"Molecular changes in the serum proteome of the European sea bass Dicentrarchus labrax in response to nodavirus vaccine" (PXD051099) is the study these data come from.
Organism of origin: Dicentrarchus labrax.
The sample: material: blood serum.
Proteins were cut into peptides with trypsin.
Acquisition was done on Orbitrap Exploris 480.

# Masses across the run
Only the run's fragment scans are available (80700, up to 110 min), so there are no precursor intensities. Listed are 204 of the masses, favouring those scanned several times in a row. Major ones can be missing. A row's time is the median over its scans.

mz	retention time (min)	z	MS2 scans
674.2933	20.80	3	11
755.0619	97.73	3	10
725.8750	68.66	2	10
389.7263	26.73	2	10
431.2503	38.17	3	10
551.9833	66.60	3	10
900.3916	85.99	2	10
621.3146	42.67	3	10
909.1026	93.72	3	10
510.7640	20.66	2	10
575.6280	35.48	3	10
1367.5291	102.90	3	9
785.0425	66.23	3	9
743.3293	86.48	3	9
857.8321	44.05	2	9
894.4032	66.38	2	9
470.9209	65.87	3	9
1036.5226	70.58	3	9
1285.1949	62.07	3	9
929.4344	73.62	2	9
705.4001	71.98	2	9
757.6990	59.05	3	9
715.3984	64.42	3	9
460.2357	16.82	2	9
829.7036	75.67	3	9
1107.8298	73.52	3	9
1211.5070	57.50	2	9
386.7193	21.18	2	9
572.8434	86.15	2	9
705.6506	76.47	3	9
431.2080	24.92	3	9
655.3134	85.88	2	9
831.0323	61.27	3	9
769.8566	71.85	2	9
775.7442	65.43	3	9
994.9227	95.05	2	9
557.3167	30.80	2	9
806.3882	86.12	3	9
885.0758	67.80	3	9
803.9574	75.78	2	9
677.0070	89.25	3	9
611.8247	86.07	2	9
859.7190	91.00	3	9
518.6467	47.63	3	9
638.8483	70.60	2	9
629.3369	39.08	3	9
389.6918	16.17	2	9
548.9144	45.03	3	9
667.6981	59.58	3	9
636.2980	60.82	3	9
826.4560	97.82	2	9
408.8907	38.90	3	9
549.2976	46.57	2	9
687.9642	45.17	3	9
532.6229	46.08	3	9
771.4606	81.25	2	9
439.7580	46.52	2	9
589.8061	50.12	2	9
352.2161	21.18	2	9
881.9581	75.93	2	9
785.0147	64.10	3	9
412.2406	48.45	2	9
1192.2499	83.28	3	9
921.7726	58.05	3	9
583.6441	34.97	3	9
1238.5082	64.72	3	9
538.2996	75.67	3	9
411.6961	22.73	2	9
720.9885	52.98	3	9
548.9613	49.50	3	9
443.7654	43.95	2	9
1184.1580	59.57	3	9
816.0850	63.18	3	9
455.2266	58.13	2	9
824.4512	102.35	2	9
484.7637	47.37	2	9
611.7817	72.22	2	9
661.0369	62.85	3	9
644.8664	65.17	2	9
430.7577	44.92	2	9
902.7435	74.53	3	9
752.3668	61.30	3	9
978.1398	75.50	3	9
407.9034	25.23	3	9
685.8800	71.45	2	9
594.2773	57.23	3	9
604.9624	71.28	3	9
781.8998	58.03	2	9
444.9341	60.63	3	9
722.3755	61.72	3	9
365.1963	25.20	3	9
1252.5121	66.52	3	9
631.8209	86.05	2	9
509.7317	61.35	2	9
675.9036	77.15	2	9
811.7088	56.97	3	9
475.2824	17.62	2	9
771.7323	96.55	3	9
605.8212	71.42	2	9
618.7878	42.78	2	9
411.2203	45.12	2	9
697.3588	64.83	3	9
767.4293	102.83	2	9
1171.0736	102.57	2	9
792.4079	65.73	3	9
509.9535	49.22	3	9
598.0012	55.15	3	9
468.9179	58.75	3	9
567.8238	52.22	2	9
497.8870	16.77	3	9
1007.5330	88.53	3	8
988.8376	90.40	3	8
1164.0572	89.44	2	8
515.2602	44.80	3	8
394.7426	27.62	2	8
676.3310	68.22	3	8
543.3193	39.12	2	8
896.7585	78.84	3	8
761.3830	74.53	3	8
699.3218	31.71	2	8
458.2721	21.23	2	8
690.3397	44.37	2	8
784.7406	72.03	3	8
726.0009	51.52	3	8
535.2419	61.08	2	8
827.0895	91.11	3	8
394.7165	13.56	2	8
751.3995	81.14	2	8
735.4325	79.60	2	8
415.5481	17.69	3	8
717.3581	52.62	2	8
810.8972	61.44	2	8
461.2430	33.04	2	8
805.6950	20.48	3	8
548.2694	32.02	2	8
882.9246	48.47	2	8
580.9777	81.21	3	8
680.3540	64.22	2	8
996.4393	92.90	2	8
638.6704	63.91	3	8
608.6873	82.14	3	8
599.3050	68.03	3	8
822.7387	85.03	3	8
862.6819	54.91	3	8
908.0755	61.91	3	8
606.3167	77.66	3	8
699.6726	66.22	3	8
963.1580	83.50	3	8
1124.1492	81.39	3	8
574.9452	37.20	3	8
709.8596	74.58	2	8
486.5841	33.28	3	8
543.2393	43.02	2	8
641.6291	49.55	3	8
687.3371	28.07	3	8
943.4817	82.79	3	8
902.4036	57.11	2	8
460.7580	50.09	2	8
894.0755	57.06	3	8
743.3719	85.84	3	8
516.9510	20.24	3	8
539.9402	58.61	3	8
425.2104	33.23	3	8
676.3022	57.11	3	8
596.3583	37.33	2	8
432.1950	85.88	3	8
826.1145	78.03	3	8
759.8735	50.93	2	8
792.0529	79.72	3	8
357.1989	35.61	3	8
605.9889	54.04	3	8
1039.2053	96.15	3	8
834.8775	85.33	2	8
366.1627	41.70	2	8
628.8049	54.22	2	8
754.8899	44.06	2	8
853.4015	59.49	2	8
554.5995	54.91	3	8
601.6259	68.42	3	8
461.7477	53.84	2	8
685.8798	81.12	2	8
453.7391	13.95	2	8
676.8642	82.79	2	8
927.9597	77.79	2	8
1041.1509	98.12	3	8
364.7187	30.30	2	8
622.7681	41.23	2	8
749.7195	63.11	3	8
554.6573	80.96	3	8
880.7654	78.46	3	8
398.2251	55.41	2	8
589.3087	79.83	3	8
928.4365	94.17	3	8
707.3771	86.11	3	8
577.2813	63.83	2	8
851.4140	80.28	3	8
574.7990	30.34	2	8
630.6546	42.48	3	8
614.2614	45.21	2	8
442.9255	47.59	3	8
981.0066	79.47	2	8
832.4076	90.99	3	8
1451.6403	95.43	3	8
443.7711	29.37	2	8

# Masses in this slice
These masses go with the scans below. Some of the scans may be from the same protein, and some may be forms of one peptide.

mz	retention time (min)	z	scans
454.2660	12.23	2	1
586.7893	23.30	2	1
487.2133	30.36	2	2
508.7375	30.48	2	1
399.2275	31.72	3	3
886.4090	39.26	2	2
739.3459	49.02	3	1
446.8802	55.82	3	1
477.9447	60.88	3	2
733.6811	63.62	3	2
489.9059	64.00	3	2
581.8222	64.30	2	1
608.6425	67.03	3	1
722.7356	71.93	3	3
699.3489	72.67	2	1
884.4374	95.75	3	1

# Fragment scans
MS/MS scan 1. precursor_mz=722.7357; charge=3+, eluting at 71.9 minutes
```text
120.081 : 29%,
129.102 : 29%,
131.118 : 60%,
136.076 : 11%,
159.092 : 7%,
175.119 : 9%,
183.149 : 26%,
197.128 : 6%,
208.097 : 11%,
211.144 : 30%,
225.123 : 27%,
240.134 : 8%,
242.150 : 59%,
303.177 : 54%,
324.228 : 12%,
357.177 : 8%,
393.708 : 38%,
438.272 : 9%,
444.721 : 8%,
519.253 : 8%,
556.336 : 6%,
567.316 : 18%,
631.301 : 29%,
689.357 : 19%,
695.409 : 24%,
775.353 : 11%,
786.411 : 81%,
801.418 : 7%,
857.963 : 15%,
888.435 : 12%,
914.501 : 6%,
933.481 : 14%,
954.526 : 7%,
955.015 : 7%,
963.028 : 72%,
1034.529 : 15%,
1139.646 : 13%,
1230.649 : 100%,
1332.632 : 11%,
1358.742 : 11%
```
Rank 1: LQPLLNEKPVTFPGLTDQR (confidence 99%)
Fragment matches: 120.08: imm(F); 175.12: y1; 183.15: internal PL-CO; 197.13: internal PV; 211.14: internal PL; 225.12: b2-NH3; 242.15: b2; 303.18: y2; 324.23: internal PLL; 357.18: internal LNE; 393.71: y7²⁺; 438.27: internal PLLN; 519.25: y4; 567.32: internal PLLNE; 689.36: y6; 695.41: internal PLLNEK; 786.41: y7; 801.42: y14²⁺; 857.96: y15²⁺; 914.50: y16²⁺; 933.48: y8; 963.03: y17²⁺; 1034.53: y9; 1230.65: y11; 1358.74: y12

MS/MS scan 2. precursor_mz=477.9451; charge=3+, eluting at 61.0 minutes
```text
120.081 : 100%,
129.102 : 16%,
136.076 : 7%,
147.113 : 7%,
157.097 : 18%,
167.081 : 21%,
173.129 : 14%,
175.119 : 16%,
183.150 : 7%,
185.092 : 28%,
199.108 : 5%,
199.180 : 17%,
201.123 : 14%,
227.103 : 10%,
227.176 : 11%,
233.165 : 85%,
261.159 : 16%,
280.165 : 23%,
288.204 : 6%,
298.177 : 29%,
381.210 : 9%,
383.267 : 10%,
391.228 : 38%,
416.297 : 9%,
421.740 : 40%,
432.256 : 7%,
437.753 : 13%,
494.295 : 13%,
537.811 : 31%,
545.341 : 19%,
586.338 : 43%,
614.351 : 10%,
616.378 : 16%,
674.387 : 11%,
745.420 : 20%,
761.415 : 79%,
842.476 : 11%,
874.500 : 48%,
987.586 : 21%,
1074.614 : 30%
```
Rank 1: LFPSLISEEKLR (confidence 99%)
Fragment matches: 120.08: imm(F); 157.10: internal PS-CO; 167.08: internal PS-H2O; 173.13: internal SL-CO; 175.12: y1; 185.09: internal PS; 199.18: internal LI-CO; 201.12: internal SL; 227.18: internal LI; 233.17: a2; 261.16: b2; 280.17: internal PSL-H2O; 288.20: y2; 298.18: internal PSL; 381.21: y6²⁺; 391.23: y10³⁺; 416.30: y3; 437.75: y7²⁺; 494.30: y8²⁺; 537.81: y9²⁺; 545.34: y4; 586.34: y10²⁺; 674.39: y5; 761.42: y6; 874.50: y7; 987.59: y8; 1074.61: y9

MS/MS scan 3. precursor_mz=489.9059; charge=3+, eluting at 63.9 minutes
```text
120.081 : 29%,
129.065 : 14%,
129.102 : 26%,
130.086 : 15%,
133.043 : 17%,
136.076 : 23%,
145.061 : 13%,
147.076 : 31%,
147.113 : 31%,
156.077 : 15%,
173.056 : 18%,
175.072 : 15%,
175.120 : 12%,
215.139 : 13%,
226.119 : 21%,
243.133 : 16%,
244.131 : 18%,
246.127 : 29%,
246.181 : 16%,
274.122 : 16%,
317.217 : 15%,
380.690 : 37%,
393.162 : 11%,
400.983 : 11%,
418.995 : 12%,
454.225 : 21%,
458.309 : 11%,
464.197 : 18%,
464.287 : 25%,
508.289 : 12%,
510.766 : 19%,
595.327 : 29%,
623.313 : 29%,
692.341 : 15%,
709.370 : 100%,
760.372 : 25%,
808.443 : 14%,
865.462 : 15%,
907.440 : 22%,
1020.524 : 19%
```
Rank 1: SSC(cam)ILFHDVFSR (confidence 99%)
Fragment matches: 120.08: imm(F); 133.04: imm(C(cam)); 147.08: a2; 175.07: b2; 175.12: y1; 380.69: y6²⁺; 454.23: y7²⁺; 508.29: y4; 510.77: y8²⁺; 623.31: y5; 760.37: y6; 907.44: y7; 1020.52: y8

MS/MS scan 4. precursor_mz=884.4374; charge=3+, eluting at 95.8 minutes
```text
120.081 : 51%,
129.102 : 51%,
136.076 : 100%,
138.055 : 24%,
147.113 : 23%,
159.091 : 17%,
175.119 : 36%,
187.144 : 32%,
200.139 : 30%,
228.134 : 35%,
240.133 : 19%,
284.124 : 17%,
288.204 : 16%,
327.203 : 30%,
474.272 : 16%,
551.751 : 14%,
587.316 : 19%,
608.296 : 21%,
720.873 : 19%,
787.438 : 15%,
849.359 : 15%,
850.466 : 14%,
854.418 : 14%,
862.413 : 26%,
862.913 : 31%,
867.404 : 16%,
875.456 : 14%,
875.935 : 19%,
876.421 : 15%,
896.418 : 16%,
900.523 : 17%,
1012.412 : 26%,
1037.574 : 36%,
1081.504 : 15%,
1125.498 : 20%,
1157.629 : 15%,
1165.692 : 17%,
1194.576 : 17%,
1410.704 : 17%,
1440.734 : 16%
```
Rank 1: TSHM(ox)LPYAANLVLVLYDC(cam)GGGDLR (confidence 90%)
Fragment matches: 136.08: imm(Y); 175.12: y1; 288.20: y2; 327.20: internal NLV; 551.75: b10²⁺; 608.30: b11²⁺; 849.36: y8; 1012.41: y9; 1125.50: y10; 1410.70: b13-NH3

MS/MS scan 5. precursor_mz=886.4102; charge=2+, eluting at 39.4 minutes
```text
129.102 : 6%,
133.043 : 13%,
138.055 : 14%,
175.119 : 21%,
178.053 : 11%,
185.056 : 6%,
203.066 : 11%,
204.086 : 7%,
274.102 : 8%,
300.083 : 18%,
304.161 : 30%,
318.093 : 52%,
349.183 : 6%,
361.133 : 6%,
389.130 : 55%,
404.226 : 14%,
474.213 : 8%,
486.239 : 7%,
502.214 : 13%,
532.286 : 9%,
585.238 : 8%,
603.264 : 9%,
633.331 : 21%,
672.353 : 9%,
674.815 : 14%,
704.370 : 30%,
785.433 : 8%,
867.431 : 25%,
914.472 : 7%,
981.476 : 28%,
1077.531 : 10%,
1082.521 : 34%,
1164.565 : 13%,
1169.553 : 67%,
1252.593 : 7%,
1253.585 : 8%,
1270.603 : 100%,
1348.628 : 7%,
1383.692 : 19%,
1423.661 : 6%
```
Rank 1: DSDALTSTNYATQTQR (confidence 99%)
Fragment matches: 175.12: y1; 185.06: b2-H2O; 203.07: b2; 274.10: internal SDA; 300.08: b3-H2O; 318.09: b3; 361.13: a4; 389.13: b4; 404.23: y3; 502.21: b5; 532.29: y4; 603.26: b6; 633.33: y5; 704.37: y6; 867.43: y7; 981.48: y8; 1082.52: y9; 1169.55: y10; 1252.59: y11-H2O; 1253.59: y11-NH3; 1270.60: y11; 1383.69: y12

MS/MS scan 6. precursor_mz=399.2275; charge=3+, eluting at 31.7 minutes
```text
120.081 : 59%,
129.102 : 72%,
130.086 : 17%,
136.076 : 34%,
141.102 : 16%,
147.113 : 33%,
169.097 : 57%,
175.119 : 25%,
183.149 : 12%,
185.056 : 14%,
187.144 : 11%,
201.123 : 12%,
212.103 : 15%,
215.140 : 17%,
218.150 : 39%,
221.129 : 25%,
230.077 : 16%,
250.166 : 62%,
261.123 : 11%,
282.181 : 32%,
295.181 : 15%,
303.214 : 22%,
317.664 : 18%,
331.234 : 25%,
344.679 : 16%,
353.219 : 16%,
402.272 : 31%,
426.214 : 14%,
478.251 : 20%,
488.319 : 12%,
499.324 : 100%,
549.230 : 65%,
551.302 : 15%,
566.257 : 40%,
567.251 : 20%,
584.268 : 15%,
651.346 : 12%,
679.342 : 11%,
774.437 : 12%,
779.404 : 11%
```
Rank 1: EDKPNIPAIAK (confidence 99%)
Fragment matches: 129.10: y1-H2O; 130.09: y1-NH3; 147.11: y1; 201.12: y2-NH3; 218.15: y2; 250.17: y5²⁺; 282.18: internal IPA; 331.23: y3; 353.22: internal PAIA; 402.27: y4; 499.32: y5; 566.26: b5-H2O; 584.27: b5; 679.34: b6-H2O

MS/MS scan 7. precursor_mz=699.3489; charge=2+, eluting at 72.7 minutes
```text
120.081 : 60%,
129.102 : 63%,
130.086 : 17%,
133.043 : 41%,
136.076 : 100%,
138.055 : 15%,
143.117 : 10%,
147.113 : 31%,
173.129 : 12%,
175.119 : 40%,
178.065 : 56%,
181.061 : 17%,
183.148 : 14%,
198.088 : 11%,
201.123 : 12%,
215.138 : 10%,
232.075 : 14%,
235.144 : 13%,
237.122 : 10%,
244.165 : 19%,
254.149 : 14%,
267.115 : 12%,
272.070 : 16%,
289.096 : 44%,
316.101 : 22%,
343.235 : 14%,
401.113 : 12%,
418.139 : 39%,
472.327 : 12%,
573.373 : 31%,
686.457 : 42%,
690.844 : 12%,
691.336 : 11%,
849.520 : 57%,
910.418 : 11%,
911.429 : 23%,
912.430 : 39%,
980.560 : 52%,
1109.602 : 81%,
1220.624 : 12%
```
Rank 1: C(cam)QEMYLTAIIR (confidence 99%)
Fragment matches: 133.04: a1; 136.08: imm(Y); 175.12: y1; 215.14: internal LT; 272.07: b2-NH3; 289.10: b2; 401.11: b3-NH3; 418.14: b3; 472.33: y4; 573.37: y5; 686.46: y6; 849.52: y7; 980.56: y8; 1109.60: y9; 1220.62: y10-NH3

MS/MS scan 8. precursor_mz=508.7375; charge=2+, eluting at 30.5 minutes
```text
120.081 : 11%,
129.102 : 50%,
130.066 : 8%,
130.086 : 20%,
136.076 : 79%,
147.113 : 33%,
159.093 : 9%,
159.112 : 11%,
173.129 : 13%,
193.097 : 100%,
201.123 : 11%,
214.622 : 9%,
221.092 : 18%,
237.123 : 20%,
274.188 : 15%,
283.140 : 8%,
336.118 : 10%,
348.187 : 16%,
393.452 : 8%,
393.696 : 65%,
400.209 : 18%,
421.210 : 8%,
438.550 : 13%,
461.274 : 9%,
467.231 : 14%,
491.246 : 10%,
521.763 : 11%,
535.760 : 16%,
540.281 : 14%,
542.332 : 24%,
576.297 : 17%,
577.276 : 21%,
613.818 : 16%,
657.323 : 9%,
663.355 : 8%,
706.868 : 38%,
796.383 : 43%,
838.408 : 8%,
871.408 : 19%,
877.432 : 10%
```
Rank 1: GYGYDINSK (confidence 99%)
Fragment matches: 129.10: y1-H2O; 130.09: y1-NH3; 136.08: imm(Y); 147.11: y1; 193.10: a2; 221.09: b2; 336.12: internal GYD; 348.19: y3; 461.27: y4; 576.30: y5; 796.38: y7

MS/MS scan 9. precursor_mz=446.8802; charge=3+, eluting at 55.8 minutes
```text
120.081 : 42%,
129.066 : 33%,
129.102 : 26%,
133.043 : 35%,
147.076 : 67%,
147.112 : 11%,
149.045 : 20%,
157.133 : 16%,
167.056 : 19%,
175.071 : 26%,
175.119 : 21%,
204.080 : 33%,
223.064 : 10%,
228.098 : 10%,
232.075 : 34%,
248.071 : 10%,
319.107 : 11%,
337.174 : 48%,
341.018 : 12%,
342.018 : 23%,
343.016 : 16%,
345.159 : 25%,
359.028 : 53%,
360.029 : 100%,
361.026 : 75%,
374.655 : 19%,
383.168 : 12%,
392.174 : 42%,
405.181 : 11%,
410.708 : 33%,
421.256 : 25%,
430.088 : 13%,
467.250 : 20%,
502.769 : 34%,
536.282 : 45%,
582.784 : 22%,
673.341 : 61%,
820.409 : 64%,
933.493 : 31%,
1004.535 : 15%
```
Rank 1: SSC(cam)ALFHDVFR (confidence 99%)
Fragment matches: 120.08: imm(F); 133.04: imm(C(cam)); 147.08: a2; 175.07: b2; 175.12: y1; 204.08: internal C(cam)A-CO; 232.08: internal C(cam)A; 248.07: internal SC(cam); 319.11: internal SC(cam)A; 337.17: y5²⁺; 345.16: internal C(cam)AL; 410.71: y6²⁺; 421.26: y3; 467.25: y7²⁺; 502.77: y8²⁺; 536.28: y4; 582.78: y9²⁺; 673.34: y5; 820.41: y6; 933.49: y7; 1004.54: y8

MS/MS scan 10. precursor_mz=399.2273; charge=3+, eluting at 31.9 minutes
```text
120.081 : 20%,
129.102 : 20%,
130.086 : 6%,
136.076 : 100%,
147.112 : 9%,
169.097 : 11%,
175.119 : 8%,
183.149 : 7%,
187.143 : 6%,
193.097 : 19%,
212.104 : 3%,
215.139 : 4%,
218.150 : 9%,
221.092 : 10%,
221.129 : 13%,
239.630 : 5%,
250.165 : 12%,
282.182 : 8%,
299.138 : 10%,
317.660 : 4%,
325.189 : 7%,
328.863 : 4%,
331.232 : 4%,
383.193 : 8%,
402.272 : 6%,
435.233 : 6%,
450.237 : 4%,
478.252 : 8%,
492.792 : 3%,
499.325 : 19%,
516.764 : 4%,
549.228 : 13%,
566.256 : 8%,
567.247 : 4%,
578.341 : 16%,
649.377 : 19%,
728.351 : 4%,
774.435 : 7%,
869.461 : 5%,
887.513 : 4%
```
Same precursor as scan 6 and at about the same time. Shared peaks include that scan's y1, y2, y3, y4, y5 and y5²⁺.
Rank 1: EDKPNIPAIAK (confidence 99%)
Fragment matches: 129.10: y1-H2O; 130.09: y1-NH3; 147.11: y1; 218.15: y2; 250.17: y5²⁺; 331.23: y3; 402.27: y4; 499.33: y5; 516.76: b10-NH3²⁺; 566.26: b5-H2O; 567.25: b5-NH3

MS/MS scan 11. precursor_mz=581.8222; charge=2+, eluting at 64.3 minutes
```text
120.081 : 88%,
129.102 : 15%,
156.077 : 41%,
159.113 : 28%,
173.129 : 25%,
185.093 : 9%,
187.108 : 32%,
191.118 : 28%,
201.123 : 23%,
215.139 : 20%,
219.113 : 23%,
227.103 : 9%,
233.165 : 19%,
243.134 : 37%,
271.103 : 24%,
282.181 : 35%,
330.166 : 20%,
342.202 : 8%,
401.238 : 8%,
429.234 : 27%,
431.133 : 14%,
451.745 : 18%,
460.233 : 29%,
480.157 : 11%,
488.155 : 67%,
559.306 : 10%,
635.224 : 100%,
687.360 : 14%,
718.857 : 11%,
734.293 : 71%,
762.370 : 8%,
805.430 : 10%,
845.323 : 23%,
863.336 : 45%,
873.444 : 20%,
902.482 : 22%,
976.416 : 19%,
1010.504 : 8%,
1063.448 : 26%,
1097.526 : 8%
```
Rank 1: LFPSLISEEK (confidence 60%); else another sequence or form (confidence 40%)
Fragment matches: 120.08: imm(F); 129.10: y1-H2O; 233.17: a2; 451.75: y8²⁺; 805.43: y7; 902.48: y8
Probably co-isolated: VSLEVFGC(cam)DH, 2+, precursor 581.76. Ions: 156.08: y1; 187.11: b2; 271.10: y2; 429.23: b4; 431.13: y3; 488.16: y4; 635.22: y5; 734.29: y6; 863.34: y7; 976.42: y8; 1063.45: y9

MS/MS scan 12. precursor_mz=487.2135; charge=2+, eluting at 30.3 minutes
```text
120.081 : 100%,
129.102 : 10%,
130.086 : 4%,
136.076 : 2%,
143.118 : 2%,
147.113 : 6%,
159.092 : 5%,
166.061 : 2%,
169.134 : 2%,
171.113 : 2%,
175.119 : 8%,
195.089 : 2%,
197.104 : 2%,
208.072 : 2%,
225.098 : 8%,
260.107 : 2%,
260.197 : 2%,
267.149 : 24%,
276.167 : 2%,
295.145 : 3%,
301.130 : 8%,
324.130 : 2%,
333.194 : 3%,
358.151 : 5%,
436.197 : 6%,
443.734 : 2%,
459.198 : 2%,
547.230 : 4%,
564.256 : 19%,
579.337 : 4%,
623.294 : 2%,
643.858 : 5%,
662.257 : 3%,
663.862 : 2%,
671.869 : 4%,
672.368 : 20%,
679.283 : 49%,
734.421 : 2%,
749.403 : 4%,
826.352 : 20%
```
Rank 1: FFDQC(cam)TR (confidence 99%)
Fragment matches: 120.08: imm(F); 175.12: y1; 267.15: a2; 276.17: y2; 295.15: b2; 436.20: y3; 547.23: y4-NH3; 564.26: y4; 662.26: y5-NH3; 679.28: y5; 826.35: y6

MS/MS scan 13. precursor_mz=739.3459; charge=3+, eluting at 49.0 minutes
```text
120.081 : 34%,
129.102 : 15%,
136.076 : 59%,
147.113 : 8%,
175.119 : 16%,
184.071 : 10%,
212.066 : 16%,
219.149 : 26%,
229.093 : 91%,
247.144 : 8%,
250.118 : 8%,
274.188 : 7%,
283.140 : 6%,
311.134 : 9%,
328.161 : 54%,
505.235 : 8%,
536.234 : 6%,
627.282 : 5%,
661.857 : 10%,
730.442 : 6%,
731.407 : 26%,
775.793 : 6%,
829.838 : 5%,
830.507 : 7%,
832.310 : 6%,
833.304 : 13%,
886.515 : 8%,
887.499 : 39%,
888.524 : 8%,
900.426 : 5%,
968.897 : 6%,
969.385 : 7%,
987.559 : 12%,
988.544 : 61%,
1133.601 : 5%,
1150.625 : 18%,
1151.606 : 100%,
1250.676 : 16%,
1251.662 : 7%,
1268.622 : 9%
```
Rank 1: FVEEVDNNPSALSEM(ox)DKFK at M+1 (confidence 70%); else another sequence or form (confidence 30%)
Fragment matches: 120.08: imm(F); 129.10: y1-H2O; 147.11: y1; 219.15: a2; 247.14: b2; 505.24: b4; 900.43: y7; 1268.62: y11

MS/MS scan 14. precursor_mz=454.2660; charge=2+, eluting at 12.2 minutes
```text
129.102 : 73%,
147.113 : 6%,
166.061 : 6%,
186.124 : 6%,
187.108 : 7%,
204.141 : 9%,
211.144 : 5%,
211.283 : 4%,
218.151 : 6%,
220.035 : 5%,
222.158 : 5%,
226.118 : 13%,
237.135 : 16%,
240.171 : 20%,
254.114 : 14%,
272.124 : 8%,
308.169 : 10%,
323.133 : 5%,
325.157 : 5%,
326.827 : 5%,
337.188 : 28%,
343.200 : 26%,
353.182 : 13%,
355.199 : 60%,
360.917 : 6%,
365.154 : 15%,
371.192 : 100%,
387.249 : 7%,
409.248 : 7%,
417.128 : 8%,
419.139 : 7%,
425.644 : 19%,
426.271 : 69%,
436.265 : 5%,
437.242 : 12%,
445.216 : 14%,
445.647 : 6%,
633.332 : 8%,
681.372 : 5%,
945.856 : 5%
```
Rank 1: unassigned

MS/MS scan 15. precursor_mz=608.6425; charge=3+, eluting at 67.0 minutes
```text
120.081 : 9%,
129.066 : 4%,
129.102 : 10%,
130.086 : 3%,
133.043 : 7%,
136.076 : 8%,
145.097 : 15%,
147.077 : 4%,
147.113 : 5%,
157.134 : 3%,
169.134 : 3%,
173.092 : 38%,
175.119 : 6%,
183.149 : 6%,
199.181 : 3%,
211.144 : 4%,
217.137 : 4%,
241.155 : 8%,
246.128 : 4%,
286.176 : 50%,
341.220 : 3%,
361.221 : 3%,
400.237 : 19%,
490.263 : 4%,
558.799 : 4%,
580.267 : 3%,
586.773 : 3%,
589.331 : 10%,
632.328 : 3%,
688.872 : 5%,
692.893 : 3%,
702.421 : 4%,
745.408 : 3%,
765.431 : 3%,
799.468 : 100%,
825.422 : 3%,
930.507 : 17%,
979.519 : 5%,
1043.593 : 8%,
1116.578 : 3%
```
Relative to scan 3, the neutral mass is about 356.21 Da heavier. Moved by the same mass, divided by the ion's charge: that scan's y5 to 979.52 (y8 here), y6 to 1116.58 (y9 here), y6²⁺ to 558.80 (y9²⁺ here), y7²⁺ to 632.33 (y10²⁺ here), y8²⁺ to 688.87 (y11²⁺ here).
Rank 1: SSC(cam)ILFHDVFSRLDK (confidence 90%)
Fragment matches: 120.08: imm(F); 129.10: y1-H2O; 130.09: y1-NH3; 133.04: imm(C(cam)); 147.08: a2; 147.11: y1; 490.26: y8²⁺; 558.80: y9²⁺; 632.33: y10²⁺; 688.87: y11²⁺; 745.41: y12²⁺; 765.43: y6; 825.42: y13²⁺; 979.52: y8; 1116.58: y9
Probably co-isolated: TALMPIVESVR, 2+, precursor 608.34. Ions: 173.09: b2; 175.12: y1; 286.18: b3; 361.22: y3; 589.33: y5; 799.47: y7; 930.51: y8; 1043.59: y9

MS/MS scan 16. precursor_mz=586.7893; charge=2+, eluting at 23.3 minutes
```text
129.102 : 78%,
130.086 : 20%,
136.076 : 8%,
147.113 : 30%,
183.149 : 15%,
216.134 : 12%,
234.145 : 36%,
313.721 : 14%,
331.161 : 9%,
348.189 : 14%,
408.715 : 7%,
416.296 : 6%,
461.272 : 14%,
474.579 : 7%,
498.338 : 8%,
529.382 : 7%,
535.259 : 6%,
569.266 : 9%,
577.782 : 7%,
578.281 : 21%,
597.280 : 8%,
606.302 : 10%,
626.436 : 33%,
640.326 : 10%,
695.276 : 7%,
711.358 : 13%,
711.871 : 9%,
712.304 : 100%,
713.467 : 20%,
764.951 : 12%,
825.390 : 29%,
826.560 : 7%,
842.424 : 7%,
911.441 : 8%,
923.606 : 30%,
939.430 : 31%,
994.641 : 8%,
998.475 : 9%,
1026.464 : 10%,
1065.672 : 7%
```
Relative to scan 8, the neutral mass is about 156.10 Da heavier. Shared peaks include scan 8's y1, y3 and y4.
Rank 1: RGYGYDINSK (confidence 99%)
Fragment matches: 129.10: y1-H2O; 130.09: y1-NH3; 136.08: imm(Y); 147.11: y1; 216.13: y2-H2O; 234.15: y2; 331.16: y3-NH3; 348.19: y3; 461.27: y4; 577.78: p-H2O²⁺; 578.28: p-NH3²⁺; 597.28: b5; 695.28: b6-NH3; 712.30: b6; 825.39: b7; 911.44: a8; 939.43: b8; 998.48: a9; 1026.46: b9

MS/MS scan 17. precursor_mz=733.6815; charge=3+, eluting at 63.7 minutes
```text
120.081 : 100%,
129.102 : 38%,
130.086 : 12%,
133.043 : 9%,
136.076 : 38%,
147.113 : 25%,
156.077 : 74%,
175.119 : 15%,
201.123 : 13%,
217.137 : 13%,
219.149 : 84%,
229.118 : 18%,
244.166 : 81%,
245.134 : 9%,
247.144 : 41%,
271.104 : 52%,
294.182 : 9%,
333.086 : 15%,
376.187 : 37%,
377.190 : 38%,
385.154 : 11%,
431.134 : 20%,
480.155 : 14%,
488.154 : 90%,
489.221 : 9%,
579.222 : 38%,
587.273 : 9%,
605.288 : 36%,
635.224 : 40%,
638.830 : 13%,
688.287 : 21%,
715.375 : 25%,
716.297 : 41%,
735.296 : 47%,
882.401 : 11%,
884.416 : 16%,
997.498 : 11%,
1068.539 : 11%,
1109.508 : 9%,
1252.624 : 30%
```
Rank 1: FVEEVDNNPSALSEMDKFK (confidence 90%)
Fragment matches: 120.08: imm(F); 129.10: y1-H2O; 130.09: y1-NH3; 147.11: y1; 219.15: a2; 247.14: b2; 294.18: y2; 376.19: b3; 884.42: y7; 997.50: y8; 1068.54: y9; 1252.62: y11

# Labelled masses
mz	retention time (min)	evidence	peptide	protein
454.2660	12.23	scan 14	not assigned	-
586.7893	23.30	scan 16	RGYGYDINSK	minpp1a
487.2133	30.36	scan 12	FFDQC(cam)TR	minpp1a
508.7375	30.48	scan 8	GYGYDINSK	minpp1a
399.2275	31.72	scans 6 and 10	EDKPNIPAIAK	minpp1a
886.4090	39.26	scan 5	DSDALTSTNYATQTQR	minpp1a
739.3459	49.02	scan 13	FVEEVDNNPSALSEM(ox)DKFK at M+1 (uncertain)	minpp1a, if the peptide is right
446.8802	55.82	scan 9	SSC(cam)ALFHDVFR	a variant or close relative of minpp1a
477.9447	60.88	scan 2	LFPSLISEEKLR	minpp1a
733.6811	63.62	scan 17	FVEEVDNNPSALSEMDKFK	minpp1a
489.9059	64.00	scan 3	SSC(cam)ILFHDVFSR	minpp1a
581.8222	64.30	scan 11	LFPSLISEEK (uncertain)	minpp1a, if the peptide is right
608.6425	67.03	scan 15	SSC(cam)ILFHDVFSRLDK	minpp1a
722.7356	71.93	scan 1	LQPLLNEKPVTFPGLTDQR	minpp1a
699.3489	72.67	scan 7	C(cam)QEMYLTAIIR	minpp1a
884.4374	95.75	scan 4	TSHM(ox)LPYAANLVLVLYDC(cam)GGGDLR	minpp1a

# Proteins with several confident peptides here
- Scans 1, 2, 3, 4, 5, 6, 7, 8, 9, 10, 12, 15, 16 and 17: 13 peptides of Multiple inositol polyphosphate phosphatase 1 (minpp1a, A0A8P4GAS6) or of its close relatives. Scans 11 and 13 may belong here too.